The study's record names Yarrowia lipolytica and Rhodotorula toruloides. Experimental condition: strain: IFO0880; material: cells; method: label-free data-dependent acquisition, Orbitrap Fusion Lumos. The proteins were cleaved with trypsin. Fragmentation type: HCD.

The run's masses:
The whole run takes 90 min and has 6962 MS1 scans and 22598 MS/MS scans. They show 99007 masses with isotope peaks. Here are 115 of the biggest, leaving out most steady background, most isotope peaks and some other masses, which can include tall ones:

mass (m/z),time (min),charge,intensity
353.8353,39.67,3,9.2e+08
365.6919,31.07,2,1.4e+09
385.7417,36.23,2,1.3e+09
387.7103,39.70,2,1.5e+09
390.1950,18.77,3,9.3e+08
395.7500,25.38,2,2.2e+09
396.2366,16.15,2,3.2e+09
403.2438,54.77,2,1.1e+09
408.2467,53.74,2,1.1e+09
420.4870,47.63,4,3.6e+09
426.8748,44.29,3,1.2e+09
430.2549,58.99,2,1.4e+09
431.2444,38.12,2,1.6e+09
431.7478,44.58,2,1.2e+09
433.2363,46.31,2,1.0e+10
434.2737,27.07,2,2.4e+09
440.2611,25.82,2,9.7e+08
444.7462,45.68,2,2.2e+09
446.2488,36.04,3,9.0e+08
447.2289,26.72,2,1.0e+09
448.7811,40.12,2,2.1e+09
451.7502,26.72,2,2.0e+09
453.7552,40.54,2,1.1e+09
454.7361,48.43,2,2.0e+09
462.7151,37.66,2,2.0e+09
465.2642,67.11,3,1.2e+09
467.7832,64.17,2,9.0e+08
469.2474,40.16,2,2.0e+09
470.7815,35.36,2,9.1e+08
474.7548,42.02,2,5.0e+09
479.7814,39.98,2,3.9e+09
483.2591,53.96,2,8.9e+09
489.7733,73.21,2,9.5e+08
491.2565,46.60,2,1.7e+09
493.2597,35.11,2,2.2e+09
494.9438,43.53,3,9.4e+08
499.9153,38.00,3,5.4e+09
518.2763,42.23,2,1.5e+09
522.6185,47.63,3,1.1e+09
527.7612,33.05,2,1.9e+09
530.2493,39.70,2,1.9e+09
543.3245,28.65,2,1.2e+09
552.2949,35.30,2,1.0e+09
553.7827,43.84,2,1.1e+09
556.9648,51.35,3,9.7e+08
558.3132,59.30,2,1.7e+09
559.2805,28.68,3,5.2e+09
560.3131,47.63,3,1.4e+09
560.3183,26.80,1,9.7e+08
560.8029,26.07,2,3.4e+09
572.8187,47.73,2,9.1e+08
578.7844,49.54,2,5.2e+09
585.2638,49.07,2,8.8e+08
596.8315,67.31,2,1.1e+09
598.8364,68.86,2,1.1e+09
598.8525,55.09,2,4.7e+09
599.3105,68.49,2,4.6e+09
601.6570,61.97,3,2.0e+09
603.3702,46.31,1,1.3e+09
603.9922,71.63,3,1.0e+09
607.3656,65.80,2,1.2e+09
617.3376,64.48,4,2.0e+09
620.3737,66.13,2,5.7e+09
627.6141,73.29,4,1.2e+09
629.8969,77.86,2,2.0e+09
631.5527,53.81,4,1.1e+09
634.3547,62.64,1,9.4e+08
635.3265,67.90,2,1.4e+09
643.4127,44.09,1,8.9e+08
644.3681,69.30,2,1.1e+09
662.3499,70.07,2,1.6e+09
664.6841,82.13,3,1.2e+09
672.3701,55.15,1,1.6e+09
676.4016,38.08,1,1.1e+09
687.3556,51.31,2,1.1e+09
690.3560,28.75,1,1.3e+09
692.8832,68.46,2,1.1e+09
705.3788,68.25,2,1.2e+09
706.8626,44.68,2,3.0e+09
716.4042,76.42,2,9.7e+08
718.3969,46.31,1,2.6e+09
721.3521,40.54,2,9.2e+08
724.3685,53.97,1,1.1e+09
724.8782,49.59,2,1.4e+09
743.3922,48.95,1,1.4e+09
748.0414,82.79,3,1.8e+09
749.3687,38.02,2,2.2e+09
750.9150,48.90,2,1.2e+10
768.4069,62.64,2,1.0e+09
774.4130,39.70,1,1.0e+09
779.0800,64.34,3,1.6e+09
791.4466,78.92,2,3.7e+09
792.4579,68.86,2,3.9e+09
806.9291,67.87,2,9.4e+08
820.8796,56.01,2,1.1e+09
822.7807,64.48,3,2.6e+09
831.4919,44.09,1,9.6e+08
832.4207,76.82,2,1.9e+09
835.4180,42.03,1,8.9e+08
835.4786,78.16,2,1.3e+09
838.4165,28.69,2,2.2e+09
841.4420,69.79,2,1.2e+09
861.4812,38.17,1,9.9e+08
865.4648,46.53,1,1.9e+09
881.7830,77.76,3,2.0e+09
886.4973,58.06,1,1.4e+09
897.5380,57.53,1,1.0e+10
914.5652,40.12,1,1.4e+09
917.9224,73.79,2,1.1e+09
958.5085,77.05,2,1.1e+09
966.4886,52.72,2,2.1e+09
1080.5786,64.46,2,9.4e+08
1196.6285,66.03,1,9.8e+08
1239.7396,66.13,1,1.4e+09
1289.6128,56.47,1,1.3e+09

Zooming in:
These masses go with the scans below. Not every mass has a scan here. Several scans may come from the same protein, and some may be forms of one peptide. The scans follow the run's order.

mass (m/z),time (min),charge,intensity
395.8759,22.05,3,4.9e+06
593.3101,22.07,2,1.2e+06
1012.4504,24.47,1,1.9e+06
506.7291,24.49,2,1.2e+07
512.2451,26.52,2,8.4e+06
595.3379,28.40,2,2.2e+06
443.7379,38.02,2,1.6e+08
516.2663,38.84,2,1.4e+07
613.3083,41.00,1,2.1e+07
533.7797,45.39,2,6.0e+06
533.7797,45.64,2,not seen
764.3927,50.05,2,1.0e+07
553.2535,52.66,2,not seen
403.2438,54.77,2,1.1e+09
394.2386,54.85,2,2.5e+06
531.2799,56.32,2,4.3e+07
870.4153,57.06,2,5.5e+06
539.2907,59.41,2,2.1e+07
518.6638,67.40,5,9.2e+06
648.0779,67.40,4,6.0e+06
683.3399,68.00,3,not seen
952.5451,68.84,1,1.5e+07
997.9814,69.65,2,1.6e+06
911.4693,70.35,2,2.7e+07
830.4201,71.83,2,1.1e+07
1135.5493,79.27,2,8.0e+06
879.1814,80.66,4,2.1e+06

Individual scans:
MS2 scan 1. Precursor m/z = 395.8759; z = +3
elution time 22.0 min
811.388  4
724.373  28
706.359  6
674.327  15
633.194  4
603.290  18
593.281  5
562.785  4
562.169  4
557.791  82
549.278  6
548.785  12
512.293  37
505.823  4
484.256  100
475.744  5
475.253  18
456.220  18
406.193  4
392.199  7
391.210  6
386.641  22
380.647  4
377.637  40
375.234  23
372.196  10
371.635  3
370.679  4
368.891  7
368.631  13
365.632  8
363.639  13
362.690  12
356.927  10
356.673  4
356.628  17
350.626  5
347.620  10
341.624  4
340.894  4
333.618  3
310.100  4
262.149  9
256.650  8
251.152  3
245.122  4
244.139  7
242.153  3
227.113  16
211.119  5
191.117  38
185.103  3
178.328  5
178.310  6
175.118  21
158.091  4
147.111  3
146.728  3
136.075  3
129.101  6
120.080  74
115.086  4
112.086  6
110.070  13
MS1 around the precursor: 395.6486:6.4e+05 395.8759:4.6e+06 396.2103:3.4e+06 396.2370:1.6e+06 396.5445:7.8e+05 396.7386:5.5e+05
Candidate: AFSRPDHLSR - strong, 95%
From: Transaldolase (FGENESH: predicted gene_12.96, A0A0K3CNM1)
Explained peaks:
ion	m/z
y(1)	175.118
y(2)	262.149
y(3)	375.234
y(4)	512.293
y(4)++	256.650
y(6)	724.373
y(6)++	362.690
y(8)++	484.256
y(9)++	557.791
y(9)+++	372.196
b(6)	674.327
b(7)	811.388
b(7)++	406.193
y(1)-NH3	158.091
y(2)-H2O	244.139
y(2)-NH3	245.122
y(6)-H2O	706.359
y(8)-H2O++	475.253
y(8)-NH3++	475.744
y(9)-H2O++	548.785
y(9)-NH3++	549.278
a(2)	191.117
internal HL	251.152
internal FSR	391.210
internal SRPD	456.220
immonium H	110.070
immonium R-NH3	112.086
immonium F	120.080

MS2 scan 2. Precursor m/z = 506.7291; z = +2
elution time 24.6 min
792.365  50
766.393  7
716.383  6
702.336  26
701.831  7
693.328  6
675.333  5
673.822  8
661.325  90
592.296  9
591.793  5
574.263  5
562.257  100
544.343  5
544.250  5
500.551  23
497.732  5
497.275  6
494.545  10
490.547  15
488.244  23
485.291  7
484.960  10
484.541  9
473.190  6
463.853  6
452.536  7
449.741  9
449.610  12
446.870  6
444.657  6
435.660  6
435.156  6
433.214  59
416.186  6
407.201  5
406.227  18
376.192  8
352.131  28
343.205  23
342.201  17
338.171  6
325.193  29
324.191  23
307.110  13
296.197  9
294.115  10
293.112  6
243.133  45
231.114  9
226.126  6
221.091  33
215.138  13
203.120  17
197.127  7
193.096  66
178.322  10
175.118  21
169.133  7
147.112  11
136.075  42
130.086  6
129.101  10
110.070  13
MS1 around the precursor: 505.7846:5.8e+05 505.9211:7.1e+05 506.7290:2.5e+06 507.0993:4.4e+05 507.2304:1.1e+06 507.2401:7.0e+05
Candidate: GYMVEGGGSR - very strong, 99%
From: Uroporphyrinogen decarboxylase (FGENESH: predicted gene_5.377, A0A0K3CIC7)
Explained peaks:
ion	m/z
y(1)	175.118
y(4)	376.192
y(5)	433.214
y(6)	562.257
y(7)	661.325
y(8)	792.365
b(2)	221.091
b(3)	352.131
y(5)-NH3	416.186
y(6)-H2O	544.250
a(2)	193.096
internal MV-CO	203.120
internal MV	231.114
immonium Y	136.075

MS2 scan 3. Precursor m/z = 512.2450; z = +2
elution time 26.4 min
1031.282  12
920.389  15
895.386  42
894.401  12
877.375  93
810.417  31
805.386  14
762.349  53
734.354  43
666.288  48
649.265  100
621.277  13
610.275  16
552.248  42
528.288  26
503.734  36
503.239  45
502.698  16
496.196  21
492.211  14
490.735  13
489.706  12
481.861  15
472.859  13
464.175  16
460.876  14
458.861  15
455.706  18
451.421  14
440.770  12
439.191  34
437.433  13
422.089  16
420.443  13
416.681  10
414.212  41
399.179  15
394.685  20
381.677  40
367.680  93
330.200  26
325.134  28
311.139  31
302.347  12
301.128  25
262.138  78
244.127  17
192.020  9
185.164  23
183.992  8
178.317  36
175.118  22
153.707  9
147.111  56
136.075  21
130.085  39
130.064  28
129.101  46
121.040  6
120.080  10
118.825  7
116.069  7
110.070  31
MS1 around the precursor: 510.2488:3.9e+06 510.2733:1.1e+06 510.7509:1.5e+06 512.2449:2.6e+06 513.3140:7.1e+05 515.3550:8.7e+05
Candidate: unknown

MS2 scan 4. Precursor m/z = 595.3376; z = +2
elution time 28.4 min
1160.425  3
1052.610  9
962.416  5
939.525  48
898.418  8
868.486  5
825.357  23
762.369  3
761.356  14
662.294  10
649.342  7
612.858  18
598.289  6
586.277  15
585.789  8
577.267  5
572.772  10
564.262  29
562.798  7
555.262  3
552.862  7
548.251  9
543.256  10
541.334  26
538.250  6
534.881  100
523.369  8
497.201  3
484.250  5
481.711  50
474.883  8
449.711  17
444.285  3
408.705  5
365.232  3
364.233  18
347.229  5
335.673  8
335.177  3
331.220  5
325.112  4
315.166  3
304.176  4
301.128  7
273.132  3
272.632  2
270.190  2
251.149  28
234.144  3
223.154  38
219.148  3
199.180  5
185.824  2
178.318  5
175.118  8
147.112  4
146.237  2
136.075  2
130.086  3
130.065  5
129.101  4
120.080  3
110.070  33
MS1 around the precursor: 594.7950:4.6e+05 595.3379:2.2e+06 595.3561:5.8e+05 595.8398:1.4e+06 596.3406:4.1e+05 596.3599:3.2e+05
Candidate: HIAAQQPPSLK - very strong, 99%
From: Alpha/Beta hydrolase fold (FGENESH: predicted gene_2.50, A0A0K3C948)
Explained peaks:
ion	m/z
y(1)	147.112
y(3)	347.229
y(4)	444.285
y(5)	541.334
y(8)	868.486
y(9)	939.525
y(10)	1052.610
b(2)	251.149
b(6)	649.342
y(1)-H2O	129.101
y(1)-NH3	130.086
b(3)-H2O	304.176
a(2)	223.154
immonium H	110.070

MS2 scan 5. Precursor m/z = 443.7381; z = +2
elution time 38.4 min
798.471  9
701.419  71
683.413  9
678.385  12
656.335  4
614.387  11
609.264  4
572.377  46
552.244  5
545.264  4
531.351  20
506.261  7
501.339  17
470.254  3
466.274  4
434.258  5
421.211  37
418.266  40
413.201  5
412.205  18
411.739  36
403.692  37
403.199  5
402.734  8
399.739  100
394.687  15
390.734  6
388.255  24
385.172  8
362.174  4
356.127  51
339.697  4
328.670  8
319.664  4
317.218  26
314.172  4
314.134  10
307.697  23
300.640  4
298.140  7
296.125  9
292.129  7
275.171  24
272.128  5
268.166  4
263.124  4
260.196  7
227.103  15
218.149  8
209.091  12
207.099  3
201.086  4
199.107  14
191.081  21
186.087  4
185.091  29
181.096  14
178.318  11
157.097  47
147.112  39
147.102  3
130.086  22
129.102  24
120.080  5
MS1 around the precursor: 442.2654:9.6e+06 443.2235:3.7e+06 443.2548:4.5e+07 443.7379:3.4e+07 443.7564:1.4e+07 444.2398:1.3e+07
Candidate: no peptide assigned

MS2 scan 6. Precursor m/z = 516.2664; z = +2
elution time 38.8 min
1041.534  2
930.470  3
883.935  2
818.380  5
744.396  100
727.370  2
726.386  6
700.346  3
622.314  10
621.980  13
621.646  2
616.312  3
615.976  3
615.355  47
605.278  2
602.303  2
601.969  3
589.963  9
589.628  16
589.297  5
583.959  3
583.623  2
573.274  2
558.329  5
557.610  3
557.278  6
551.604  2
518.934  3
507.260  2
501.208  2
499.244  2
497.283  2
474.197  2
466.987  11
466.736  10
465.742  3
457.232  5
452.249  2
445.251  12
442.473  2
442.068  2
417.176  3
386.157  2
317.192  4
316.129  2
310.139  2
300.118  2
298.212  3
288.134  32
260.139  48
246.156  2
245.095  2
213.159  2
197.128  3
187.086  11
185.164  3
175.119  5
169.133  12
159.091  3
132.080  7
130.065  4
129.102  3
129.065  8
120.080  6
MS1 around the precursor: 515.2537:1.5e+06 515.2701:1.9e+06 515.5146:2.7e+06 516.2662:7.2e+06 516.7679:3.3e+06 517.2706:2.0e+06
Candidate: TWEGIQAAR - very strong, 99%
From: Transaldolase (FGENESH: predicted gene_12.96, A0A0K3CNM1)
Explained peaks:
ion	m/z
y(1)	175.119
y(2)	246.156
y(3)	317.192
y(4)	445.251
y(5)	558.329
y(6)	615.355
y(7)	744.396
y(8)	930.470
y(8)++	465.742
b(2)	288.134
b(3)	417.176
b(4)	474.197
y(7)-H2O	726.386
y(7)-NH3	727.370
y(8)-NH3++	457.232
a(2)	260.139
precursor-H2O++	507.260
internal WE	316.129
immonium W	159.091

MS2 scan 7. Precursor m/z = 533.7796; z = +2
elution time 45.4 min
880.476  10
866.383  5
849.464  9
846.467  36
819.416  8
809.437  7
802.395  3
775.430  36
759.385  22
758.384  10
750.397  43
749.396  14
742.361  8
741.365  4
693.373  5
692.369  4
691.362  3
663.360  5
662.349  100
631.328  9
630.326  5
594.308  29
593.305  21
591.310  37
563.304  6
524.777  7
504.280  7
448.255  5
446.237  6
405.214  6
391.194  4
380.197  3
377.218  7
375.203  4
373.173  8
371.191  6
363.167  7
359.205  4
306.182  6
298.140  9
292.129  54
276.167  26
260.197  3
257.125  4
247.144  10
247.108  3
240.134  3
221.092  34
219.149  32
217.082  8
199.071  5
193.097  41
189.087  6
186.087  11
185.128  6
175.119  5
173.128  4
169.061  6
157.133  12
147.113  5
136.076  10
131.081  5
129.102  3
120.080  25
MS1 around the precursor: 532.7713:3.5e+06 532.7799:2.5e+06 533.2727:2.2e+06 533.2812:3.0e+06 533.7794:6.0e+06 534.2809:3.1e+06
Candidate: GYAIASIDTR - very strong, 99%
From: Alpha/Beta hydrolase fold (FGENESH: predicted gene_2.50, A0A0K3C948)
Explained peaks:
ion	m/z
y(1)	175.119
y(2)	276.167
y(3)	391.194
y(4)	504.280
y(5)	591.310
y(6)	662.349
y(7)	775.430
y(8)	846.467
b(2)	221.092
b(3)	292.129
b(4)	405.214
a(2)	193.097
a(4)	377.218
precursor-H2O++	524.777
internal AI-CO	157.133
internal AI	185.128
internal DT-CO	189.087
internal DT-H2O	199.071
internal DT	217.082
immonium Y	136.076
Probable co-eluting peptide: GQAFVTLDSK, 2+, precursor 533.28. Ions: y(1) 147.113, b(2) 186.087, b(3) 257.125, y(5) 563.304, y(7) 809.437, y(8) 880.476

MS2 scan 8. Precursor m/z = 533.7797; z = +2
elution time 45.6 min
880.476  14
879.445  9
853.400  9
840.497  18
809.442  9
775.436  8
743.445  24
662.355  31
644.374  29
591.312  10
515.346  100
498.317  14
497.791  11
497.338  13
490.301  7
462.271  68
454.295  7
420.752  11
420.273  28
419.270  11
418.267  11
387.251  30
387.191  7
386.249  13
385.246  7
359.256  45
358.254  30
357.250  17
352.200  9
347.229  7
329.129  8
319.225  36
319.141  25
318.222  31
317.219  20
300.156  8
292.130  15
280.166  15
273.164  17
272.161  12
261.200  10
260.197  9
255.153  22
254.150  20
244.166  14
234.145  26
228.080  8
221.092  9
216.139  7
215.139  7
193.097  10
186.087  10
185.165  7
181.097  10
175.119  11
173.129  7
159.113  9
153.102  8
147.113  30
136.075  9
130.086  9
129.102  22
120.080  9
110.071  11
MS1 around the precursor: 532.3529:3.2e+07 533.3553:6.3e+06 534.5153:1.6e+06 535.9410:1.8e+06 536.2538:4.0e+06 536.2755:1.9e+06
The same precursor as scan 7 and at about the same time. Shared peaks include that scan's b(2), b(3), y(1), y(5), y(6) and y(7).
Candidate: GYAIASIDTR - strong, 90%
From: Alpha/Beta hydrolase fold (FGENESH: predicted gene_2.50, A0A0K3C948)
Explained peaks:
ion	m/z
y(1)	175.119
y(5)	591.312
y(6)	662.355
y(7)	775.436
b(2)	221.092
b(3)	292.130
a(2)	193.097
immonium Y	136.075

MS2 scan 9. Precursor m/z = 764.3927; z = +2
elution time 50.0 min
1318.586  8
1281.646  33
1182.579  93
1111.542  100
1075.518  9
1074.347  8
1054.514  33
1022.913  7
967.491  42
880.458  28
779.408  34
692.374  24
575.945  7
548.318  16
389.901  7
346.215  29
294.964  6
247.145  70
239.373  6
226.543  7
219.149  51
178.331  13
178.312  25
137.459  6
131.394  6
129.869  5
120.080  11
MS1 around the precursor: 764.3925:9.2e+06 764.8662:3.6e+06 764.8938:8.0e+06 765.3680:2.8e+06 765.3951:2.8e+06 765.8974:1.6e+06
Candidate: VFVAGSSTSGSPYLR - very strong, 99%
From: Cortical protein marker for cell polarity-domain containing protein (FGENESH: predicted gene_3.445, A0A0K3CB65)
Explained peaks:
ion	m/z
y(4)	548.318
y(6)	692.374
y(7)	779.408
y(8)	880.458
y(9)	967.491
y(10)	1054.514
y(11)	1111.542
y(12)	1182.579
y(13)	1281.646
b(2)	247.145
b(3)	346.215
a(2)	219.149
immonium F	120.080

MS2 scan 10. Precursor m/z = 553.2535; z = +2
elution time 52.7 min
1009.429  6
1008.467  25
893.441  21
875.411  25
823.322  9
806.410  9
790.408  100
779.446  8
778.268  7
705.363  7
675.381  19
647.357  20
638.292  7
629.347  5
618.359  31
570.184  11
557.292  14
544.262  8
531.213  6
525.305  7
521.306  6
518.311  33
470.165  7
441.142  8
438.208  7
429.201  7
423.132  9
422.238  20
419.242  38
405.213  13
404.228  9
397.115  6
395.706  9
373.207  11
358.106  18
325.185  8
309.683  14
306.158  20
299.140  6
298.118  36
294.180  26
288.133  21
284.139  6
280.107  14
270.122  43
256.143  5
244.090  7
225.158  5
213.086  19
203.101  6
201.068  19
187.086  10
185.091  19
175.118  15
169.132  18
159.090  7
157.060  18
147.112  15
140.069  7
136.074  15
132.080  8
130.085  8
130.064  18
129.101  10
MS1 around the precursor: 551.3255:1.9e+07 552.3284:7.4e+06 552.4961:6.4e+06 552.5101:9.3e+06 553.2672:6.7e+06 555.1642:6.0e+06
Candidate: ETC(+125.05)EVLMR - very strong, 98%
From: BY PROTMAP: gi|342321228|gb|EGU13163.1| Nucleoporin-interacting protein NIC96 [Rhodotorula glutinis ATCC 204091] (FGENESH: predicted gene_7.4, A0A0K3CFL4)
Explained peaks:
ion	m/z
y(1)	175.118
y(2)	306.158
y(3)	419.242
y(4)	518.311
y(5)	647.357
y(6)	875.411
y(6)++	438.208
y(5)-H2O	629.347
y(6)-H2O++	429.201
b(2)-H2O	213.086
b(3)-H2O	441.142
b(4)-H2O	570.184
a(2)	203.101

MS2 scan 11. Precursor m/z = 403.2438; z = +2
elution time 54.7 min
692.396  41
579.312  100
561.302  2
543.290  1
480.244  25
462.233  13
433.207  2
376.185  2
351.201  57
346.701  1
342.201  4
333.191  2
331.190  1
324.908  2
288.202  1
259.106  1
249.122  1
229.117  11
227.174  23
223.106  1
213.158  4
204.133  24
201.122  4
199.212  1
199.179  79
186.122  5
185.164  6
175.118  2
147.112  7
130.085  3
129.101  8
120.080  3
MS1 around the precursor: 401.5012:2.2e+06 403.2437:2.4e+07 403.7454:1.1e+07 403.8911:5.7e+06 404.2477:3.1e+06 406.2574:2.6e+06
Candidate: LLVEFGK - very strong, 99%
From: Transaldolase (FGENESH: predicted gene_12.96, A0A0K3CNM1)
Explained peaks:
ion	m/z
y(1)	147.112
y(2)	204.133
y(3)	351.201
y(4)	480.244
y(5)	579.312
y(6)	692.396
y(6)++	346.701
b(2)	227.174
y(1)-H2O	129.101
y(1)-NH3	130.085
y(2)-H2O	186.122
y(3)-H2O	333.191
y(4)-H2O	462.233
y(5)-H2O	561.302
a(2)	199.179
internal LV-CO	185.164
internal VE-CO	201.122
internal LV	213.158
internal VE	229.117
internal LVE	342.201
internal VEF	376.185
internal VEFG	433.207
immonium F	120.080

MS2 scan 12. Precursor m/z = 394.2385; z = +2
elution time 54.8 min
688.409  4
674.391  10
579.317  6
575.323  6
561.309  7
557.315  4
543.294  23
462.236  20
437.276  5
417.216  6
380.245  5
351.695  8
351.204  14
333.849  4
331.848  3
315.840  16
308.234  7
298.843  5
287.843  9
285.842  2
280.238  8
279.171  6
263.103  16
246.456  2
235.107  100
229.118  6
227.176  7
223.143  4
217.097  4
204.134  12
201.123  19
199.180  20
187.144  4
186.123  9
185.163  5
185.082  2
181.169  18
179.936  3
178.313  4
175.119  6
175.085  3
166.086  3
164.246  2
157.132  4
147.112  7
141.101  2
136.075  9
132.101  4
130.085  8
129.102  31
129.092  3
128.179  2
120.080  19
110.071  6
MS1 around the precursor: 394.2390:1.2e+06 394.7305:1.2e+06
Relative to scan 11, this peptide measures about 18.01 Da lighter. The peaks in common include scan 11's b(2), y(1), y(2) and y(3). Shifted by that mass: scan 11's y(4) to 462.236, y(5) to 561.309, y(6) to 674.391.
Candidate: LLVE(-18.01)FGK - strong, 90%
From: Transaldolase (FGENESH: predicted gene_12.96, A0A0K3CNM1)
Explained peaks:
ion	m/z
y(1)	147.112
y(2)	204.134
y(3)	351.204
y(4)	462.236
y(5)	561.309
y(6)	674.391
b(2)	227.176
b(4)	437.276
y(1)-H2O	129.102
y(1)-NH3	130.085
y(2)-H2O	186.123
y(5)-H2O	543.294
b(3)-H2O	308.234
a(2)	199.180
immonium F	120.080

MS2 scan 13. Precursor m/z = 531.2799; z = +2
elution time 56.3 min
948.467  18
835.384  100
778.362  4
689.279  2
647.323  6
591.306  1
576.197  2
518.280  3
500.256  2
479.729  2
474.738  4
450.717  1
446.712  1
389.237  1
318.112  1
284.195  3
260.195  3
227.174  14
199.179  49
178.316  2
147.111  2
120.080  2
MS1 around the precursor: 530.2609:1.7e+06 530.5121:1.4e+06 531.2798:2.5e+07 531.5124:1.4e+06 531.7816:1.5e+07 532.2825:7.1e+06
Candidate: LLGMEEELK - very strong, 99%
From: P-loop containing nucleoside triphosphate hydrolase protein (AAT19DRAFT_14112, A0A2T0AAQ8)
Explained peaks:
ion	m/z
y(1)	147.111
y(2)	260.195
y(3)	389.237
y(4)	518.280
y(5)	647.323
y(6)	778.362
y(7)	835.384
y(8)	948.467
y(8)++	474.738
b(2)	227.174
b(3)	284.195
a(2)	199.179
internal GME	318.112

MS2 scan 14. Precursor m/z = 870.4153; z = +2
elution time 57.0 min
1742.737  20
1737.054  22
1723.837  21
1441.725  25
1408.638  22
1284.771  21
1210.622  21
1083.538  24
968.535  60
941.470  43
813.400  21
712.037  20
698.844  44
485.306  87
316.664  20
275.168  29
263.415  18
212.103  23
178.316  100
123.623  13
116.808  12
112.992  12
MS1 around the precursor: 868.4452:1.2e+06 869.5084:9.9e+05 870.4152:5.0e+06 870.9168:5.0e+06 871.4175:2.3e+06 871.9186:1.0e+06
Candidate: NPSNGETVC(+125.05)EVPIAGK - strong, 90%
From: Aldehyde/histidinol dehydrogenase (FGENESH: predicted gene_15.61, A0A0K3CMN4)
Explained peaks:
ion	m/z
y(3)	275.168
y(5)	485.306
y(8)	941.470
y(13)	1441.725
y(15)++	813.400
b(2)	212.103

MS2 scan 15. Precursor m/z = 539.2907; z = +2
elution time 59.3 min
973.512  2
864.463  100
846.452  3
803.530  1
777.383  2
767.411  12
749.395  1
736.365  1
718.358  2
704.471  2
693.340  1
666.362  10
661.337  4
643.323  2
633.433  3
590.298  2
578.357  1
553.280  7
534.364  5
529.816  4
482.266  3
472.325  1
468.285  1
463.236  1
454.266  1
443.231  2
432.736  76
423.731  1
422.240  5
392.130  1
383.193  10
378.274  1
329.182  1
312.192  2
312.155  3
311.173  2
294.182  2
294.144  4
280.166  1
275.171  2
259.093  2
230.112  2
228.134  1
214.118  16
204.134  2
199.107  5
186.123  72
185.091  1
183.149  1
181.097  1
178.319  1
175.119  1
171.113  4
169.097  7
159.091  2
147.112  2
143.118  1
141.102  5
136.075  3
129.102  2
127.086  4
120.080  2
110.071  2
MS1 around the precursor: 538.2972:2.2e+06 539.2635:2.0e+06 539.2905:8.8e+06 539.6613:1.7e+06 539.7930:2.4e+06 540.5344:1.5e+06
Candidate: NVPTIMFAGK - very strong, 99%
From: Aldehyde/histidinol dehydrogenase (FGENESH: predicted gene_15.61, A0A0K3CMN4)
Explained peaks:
ion	m/z
y(1)	147.112
y(2)	204.134
y(3)	275.171
y(4)	422.240
y(5)	553.280
y(6)	666.362
y(7)	767.411
y(8)	864.463
y(8)++	432.736
y(9)++	482.266
b(2)	214.118
b(3)	311.173
y(1)-H2O	129.102
y(7)-H2O	749.395
y(8)-H2O	846.452
y(8)-H2O++	423.731
b(3)-NH3	294.144
a(2)	186.123
internal PT-CO	171.113
internal PT-H2O	181.097
internal PT	199.107
internal PTI-H2O	294.182
internal PTI	312.192
internal PTIM	443.231
internal IMFA	463.236
internal PTIMF	590.298
internal PTIMFA	661.337
immonium F	120.080

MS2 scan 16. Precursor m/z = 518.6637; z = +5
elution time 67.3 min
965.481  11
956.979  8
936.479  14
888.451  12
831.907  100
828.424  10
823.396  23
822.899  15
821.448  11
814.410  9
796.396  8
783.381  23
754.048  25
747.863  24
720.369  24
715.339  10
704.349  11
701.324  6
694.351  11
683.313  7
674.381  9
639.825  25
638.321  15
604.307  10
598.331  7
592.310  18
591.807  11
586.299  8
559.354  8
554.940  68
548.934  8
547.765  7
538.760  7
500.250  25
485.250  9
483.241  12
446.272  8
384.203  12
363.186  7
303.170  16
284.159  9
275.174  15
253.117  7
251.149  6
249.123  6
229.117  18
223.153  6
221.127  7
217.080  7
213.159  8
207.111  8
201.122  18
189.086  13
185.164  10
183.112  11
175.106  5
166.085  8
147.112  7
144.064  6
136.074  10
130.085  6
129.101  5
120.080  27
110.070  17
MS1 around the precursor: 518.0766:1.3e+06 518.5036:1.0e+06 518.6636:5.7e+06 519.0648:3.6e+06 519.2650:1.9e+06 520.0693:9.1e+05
Candidate: LDTTFVHIPASEALEHLQSHSEK - very strong, 99%
From: Prefoldin subunit 4 (FGENESH: predicted gene_2.28, A0A0K3C817)
Explained peaks:
ion	m/z
y(1)	147.112
y(3)	363.186
y(4)	500.250
y(6)	715.339
y(7)	828.424
y(8)	965.481
y(8)++	483.241
y(9)++	547.765
y(10)++	604.307
y(11)++	639.825
y(12)++	704.349
y(13)++	747.863
y(14)++	783.381
y(15)++	831.907
y(15)+++	554.940
y(16)++	888.451
y(17)++	956.979
y(17)+++	638.321
y(19)+++	720.369
y(20)+++	754.048
b(2)	229.117
b(7)	814.410
b(11)++	591.807
y(1)-H2O	129.101
y(1)-NH3	130.085
y(9)-H2O++	538.760
y(15)-H2O++	822.899
y(15)-NH3++	823.396
b(7)-H2O	796.396
a(2)	201.122
internal DT-CO	189.086
internal DT	217.080
internal TF-CO	221.127
internal HI-CO	223.153
internal TF	249.123
internal HI	251.149
internal FVH	384.203
internal TFVH	485.250
immonium H	110.070
immonium F	120.080

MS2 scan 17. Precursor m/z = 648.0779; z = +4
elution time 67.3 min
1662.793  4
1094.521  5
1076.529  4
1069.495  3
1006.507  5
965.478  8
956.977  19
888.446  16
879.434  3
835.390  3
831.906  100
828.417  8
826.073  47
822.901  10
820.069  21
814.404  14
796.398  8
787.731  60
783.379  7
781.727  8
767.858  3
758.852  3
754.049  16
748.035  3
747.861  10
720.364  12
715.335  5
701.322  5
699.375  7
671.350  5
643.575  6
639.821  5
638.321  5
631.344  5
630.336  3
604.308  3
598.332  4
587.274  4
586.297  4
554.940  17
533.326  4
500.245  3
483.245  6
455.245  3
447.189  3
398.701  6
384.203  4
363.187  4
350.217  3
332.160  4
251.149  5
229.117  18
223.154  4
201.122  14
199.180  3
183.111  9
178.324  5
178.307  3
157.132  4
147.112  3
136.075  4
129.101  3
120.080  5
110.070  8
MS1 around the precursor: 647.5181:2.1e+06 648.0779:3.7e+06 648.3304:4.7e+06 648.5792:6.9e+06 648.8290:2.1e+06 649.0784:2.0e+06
The same neutral mass as scan 16, at another charge and at about the same time. Recurring here: scan 16's y(14)++, y(15)++, y(15)+++, y(16)++, y(17)++, y(17)+++, y(19)+++ and y(20)+++.
Candidate: LDTTFVHIPASEALEHLQSHSEK - very strong, 99%
From: Prefoldin subunit 4 (FGENESH: predicted gene_2.28, A0A0K3C817)
Explained peaks:
ion	m/z
y(1)	147.112
y(3)	363.187
y(4)	500.245
y(5)	587.274
y(6)	715.335
y(7)	828.417
y(8)	965.478
y(8)++	483.245
y(9)	1094.521
y(10)++	604.308
y(11)++	639.821
y(13)++	747.861
y(14)++	783.379
y(15)	1662.793
y(15)++	831.906
y(15)+++	554.940
y(16)++	888.446
y(17)++	956.977
y(17)+++	638.321
y(18)++	1006.507
y(18)+++	671.350
y(19)+++	720.364
y(20)+++	754.049
y(21)+++	787.731
y(22)+++	826.073
b(2)	229.117
b(7)	814.404
y(1)-H2O	129.101
y(15)-H2O++	822.901
b(7)-H2O	796.398
b(7)-H2O++	398.701
b(8)-H2O++	455.245
a(2)	201.122
precursor-H2O++++	643.575
internal HI-CO	223.154
internal HI	251.149
internal VHI	350.217
internal FVH	384.203
immonium H	110.070
immonium F	120.080

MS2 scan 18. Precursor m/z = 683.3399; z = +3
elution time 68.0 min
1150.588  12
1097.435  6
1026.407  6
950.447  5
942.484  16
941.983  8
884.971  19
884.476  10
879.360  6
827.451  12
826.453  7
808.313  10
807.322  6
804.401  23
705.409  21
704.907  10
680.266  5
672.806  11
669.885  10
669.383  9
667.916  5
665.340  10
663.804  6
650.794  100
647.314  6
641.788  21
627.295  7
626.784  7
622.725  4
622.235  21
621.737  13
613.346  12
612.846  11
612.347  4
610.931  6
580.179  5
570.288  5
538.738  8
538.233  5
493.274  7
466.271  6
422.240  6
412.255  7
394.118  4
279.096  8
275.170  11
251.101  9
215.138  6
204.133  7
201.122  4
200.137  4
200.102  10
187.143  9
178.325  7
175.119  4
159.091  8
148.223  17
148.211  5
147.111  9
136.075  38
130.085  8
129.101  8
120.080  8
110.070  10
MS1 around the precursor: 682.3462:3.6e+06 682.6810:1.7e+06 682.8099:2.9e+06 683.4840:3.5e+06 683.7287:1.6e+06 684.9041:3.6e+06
Candidate: unknown

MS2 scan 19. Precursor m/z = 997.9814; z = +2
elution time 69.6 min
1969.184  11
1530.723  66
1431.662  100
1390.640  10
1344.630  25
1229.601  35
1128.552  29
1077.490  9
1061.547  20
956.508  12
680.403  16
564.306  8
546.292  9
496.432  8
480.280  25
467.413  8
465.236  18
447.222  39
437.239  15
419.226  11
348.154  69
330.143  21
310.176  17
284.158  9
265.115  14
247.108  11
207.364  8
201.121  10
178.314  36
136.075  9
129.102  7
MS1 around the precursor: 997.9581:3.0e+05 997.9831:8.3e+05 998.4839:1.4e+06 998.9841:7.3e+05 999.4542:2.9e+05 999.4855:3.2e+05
Candidate: YTTVVSDTGDFESIAVYK - very strong, 99%
From: Transaldolase (FGENESH: predicted gene_12.96, A0A0K3CNM1)
Explained peaks:
ion	m/z
y(2)	310.176
y(4)	480.280
y(6)	680.403
y(8)	956.508
y(10)	1128.552
y(11)	1229.601
y(12)	1344.630
y(13)	1431.662
y(14)	1530.723
b(2)	265.115
b(4)	465.236
b(5)	564.306
y(1)-H2O	129.102
b(2)-H2O	247.108
b(3)-H2O	348.154
b(4)-H2O	447.222
b(5)-H2O	546.292
a(4)	437.239
internal TV	201.121
immonium Y	136.075

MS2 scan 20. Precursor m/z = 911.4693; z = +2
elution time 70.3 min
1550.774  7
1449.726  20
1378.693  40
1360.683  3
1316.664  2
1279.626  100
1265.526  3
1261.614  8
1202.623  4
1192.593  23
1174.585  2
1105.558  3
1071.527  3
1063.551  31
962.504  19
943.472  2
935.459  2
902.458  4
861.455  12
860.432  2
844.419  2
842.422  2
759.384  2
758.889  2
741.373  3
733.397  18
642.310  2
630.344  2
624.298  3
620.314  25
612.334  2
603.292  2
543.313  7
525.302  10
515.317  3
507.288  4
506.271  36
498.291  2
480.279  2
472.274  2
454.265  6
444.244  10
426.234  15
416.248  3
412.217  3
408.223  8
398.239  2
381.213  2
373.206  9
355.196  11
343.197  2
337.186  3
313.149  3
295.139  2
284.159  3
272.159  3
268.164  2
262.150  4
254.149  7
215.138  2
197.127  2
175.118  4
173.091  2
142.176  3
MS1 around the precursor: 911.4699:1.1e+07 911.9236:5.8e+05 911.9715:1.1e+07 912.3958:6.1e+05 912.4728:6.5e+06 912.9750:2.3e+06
Candidate: ASLTAVSETTQLNPFSR - very strong, 99%
From: Transaldolase (FGENESH: predicted gene_12.96, A0A0K3CNM1)
Explained peaks:
ion	m/z
y(1)	175.118
y(2)	262.150
y(4)	506.271
y(5)	620.314
y(6)	733.397
y(7)	861.455
y(8)	962.504
y(9)	1063.551
y(10)	1192.593
y(11)	1279.626
y(12)	1378.693
y(13)	1449.726
y(14)	1550.774
b(3)	272.159
b(4)	373.206
b(5)	444.244
b(6)	543.313
b(7)	630.344
b(8)	759.384
b(9)	860.432
b(12)	1202.623
b(13)	1316.664
y(5)-NH3	603.292
y(10)-H2O	1174.585
y(11)-H2O	1261.614
y(12)-H2O	1360.683
b(3)-H2O	254.149
b(4)-H2O	355.196
b(5)-H2O	426.234
b(6)-H2O	525.302
b(7)-H2O	612.334
b(8)-H2O	741.373
b(9)-H2O	842.422
b(10)-H2O	943.472
b(11)-H2O	1071.527
a(5)	416.248
a(6)	515.317
precursor-H2O++	902.458
internal TA	173.091
internal LT-H2O	197.127
internal LT	215.138
internal TQL	343.197

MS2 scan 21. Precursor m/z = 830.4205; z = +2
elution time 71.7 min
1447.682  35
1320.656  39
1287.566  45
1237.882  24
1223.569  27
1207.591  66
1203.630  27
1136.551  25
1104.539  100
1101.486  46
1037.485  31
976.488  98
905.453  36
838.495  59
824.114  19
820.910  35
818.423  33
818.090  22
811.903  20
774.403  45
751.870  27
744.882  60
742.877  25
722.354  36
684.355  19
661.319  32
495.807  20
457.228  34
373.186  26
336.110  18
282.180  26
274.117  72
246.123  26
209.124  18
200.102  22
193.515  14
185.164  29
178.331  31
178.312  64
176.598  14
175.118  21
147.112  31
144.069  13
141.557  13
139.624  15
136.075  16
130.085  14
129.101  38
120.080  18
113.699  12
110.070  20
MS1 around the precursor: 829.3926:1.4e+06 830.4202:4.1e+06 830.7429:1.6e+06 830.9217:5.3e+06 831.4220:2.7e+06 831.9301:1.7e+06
Candidate: VLDEVQAMIQETQR - very strong, 99%
From: Cyclin-like protein (FGENESH: predicted gene_3.425, A0A0K3CB46)
Explained peaks:
ion	m/z
y(1)	175.118
y(5)	661.319
y(6)	774.403
y(7)	905.453
y(8)	976.488
y(9)	1104.539
y(10)	1203.630
y(12)	1447.682
b(4)	457.228
b(6)	684.355
a(2)	185.164
internal MIQ	373.186

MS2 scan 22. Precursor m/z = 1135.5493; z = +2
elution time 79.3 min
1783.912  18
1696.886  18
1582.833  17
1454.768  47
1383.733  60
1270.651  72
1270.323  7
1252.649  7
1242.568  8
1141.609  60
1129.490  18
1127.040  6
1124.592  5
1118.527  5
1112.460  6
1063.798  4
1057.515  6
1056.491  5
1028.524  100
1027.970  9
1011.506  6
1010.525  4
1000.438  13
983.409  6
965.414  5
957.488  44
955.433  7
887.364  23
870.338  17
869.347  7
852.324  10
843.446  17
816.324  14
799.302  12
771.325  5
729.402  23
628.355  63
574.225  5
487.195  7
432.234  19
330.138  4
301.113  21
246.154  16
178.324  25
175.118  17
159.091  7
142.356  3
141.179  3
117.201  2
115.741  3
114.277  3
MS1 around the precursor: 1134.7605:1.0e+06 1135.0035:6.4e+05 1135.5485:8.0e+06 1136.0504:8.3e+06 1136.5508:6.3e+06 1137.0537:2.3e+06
Candidate: N(+0.98)GQWSNQALEIANNTPVWAR - strong, 95%
From: BY PROTMAP: gi|342321228|gb|EGU13163.1| Nucleoporin-interacting protein NIC96 [Rhodotorula glutinis ATCC 204091] (FGENESH: predicted gene_7.4, A0A0K3CFL4)
Explained peaks:
ion	m/z
y(1)	175.118
y(2)	246.154
y(3)	432.234
y(5)	628.355
y(6)	729.402
y(7)	843.446
y(8)	957.488
y(9)	1028.524
y(10)	1141.609
y(11)	1270.651
y(12)	1383.733
y(13)	1454.768
y(14)	1582.833
y(15)	1696.886
y(16)	1783.912
b(3)	301.113
b(4)	487.195
b(5)	574.225
b(7)	816.324
b(8)	887.364
b(9)	1000.438
b(10)	1129.490
b(11)	1242.568
y(9)-NH3	1011.506
y(10)-NH3	1124.592
y(11)-H2O	1252.649
b(7)-NH3	799.302
b(8)-H2O	869.347
b(8)-NH3	870.338
b(10)-NH3	1112.460
precursor-NH3++	1127.040
internal SNQ	330.138
immonium W	159.091

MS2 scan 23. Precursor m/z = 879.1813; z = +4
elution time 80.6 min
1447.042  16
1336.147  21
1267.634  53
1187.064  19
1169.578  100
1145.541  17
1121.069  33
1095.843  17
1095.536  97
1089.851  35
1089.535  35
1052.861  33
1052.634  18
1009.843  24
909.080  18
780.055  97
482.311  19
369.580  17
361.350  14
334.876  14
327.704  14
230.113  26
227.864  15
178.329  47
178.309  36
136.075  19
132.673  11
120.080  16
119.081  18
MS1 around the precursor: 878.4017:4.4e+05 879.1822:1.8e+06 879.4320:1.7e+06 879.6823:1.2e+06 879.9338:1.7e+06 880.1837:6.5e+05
Candidate: TQQEQIDHPVPPSVSEYRFPASFDEFPPLR - strong, 90%
From: Uroporphyrinogen decarboxylase (FGENESH: predicted gene_5.377, A0A0K3CIC7)
Explained peaks:
ion	m/z
y(4)	482.311
y(19)++	1121.069
y(20)++	1169.578
y(20)+++	780.055
y(22)++	1267.634
y(23)++	1336.147
y(26)+++	1009.843
y(27)+++	1052.861
y(28)+++	1095.536
b(2)	230.113
y(9)-H2O	1089.535
immonium F	120.080
immonium Y	136.075

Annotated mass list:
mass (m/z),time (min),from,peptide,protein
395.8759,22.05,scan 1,AFSRPDHLSR,Transaldolase (A0A0K3CNM1)
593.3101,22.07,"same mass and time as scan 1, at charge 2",AFSRPDHLSR,Transaldolase (A0A0K3CNM1)
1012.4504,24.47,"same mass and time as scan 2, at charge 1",GYMVEGGGSR,Uroporphyrinogen decarboxylase (A0A0K3CIC7)
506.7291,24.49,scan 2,GYMVEGGGSR,Uroporphyrinogen decarboxylase (A0A0K3CIC7)
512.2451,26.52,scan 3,unknown,-
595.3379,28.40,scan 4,HIAAQQPPSLK,Alpha/Beta hydrolase fold (A0A0K3C948)
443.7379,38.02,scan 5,unknown,-
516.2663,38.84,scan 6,TWEGIQAAR,Transaldolase (A0A0K3CNM1)
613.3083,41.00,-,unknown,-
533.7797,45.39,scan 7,GYAIASIDTR,Alpha/Beta hydrolase fold (A0A0K3C948)
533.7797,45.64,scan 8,GYAIASIDTR,Alpha/Beta hydrolase fold (A0A0K3C948)
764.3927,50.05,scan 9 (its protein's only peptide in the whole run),VFVAGSSTSGSPYLR,Cortical protein marker for cell polarity-domain containing protein (A0A0K3CB65) (rests on one peptide)
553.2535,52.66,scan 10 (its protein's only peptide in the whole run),ETC(+125.05)EVLMR,BY PROTMAP: gi|342321228|gb|EGU13163.1| Nucleoporin-interacting protein NIC96 [Rhodotorula glutinis ATCC 204091] (A0A0K3CFL4) (rests on one peptide)
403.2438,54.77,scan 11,LLVEFGK,Transaldolase (A0A0K3CNM1)
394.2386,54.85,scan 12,LLVE(-18.01)FGK,Transaldolase (A0A0K3CNM1)
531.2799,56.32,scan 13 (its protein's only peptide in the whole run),LLGMEEELK,P-loop containing nucleoside triphosphate hydrolase protein (A0A2T0AAQ8) (rests on one peptide)
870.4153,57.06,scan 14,NPSNGETVC(+125.05)EVPIAGK,Aldehyde/histidinol dehydrogenase (A0A0K3CMN4)
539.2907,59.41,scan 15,NVPTIMFAGK,Aldehyde/histidinol dehydrogenase (A0A0K3CMN4)
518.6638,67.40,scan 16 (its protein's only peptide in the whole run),LDTTFVHIPASEALEHLQSHSEK,Prefoldin subunit 4 (A0A0K3C817) (rests on one peptide)
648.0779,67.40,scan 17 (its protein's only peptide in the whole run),LDTTFVHIPASEALEHLQSHSEK,Prefoldin subunit 4 (A0A0K3C817) (rests on one peptide)
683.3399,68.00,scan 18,unknown,-
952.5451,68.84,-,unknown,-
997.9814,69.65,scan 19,YTTVVSDTGDFESIAVYK,Transaldolase (A0A0K3CNM1)
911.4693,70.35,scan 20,ASLTAVSETTQLNPFSR,Transaldolase (A0A0K3CNM1)
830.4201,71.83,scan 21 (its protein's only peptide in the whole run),VLDEVQAMIQETQR,Cyclin-like protein (A0A0K3CB46) (rests on one peptide)
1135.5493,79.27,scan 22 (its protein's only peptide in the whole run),N(+0.98)GQWSNQALEIANNTPVWAR,BY PROTMAP: gi|342321228|gb|EGU13163.1| Nucleoporin-interacting protein NIC96 [Rhodotorula glutinis ATCC 204091] (A0A0K3CFL4) (rests on one peptide)
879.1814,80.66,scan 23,TQQEQIDHPVPPSVSEYRFPASFDEFPPLR,Uroporphyrinogen decarboxylase (A0A0K3CIC7)

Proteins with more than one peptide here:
- Scans 1, 6, 11, 12, 19 and 20: 5 peptides of Transaldolase (FGENESH: predicted gene_12.96, A0A0K3CNM1). These scans cover residues 72-81, 768-784, 1033-1050, 1099-1105 and 1158-1166 of its 1345 residues.
- Scans 2 and 23: 2 peptides of Uroporphyrinogen decarboxylase (FGENESH: predicted gene_5.377, A0A0K3CIC7). These scans cover residues 2-31 and 187-196 of its 410 residues.
- Scans 4, 7 and 8: 2 peptides of Alpha/Beta hydrolase fold (FGENESH: predicted gene_2.50, A0A0K3C948). These scans cover residues 135-144 and 195-205 of its 597 residues.
- Scans 10 and 22: 2 peptides of BY PROTMAP: gi|342321228|gb|EGU13163.1| Nucleoporin-interacting protein NIC96 [Rhodotorula glutinis ATCC 204091] (FGENESH: predicted gene_7.4, A0A0K3CFL4). These scans cover residues 1190-1209 and 1623-1630 of its 1753 residues.
- Scans 14 and 15: 2 peptides of Aldehyde/histidinol dehydrogenase (FGENESH: predicted gene_15.61, A0A0K3CMN4). These scans cover residues 28-43 and 152-161 of its 481 residues.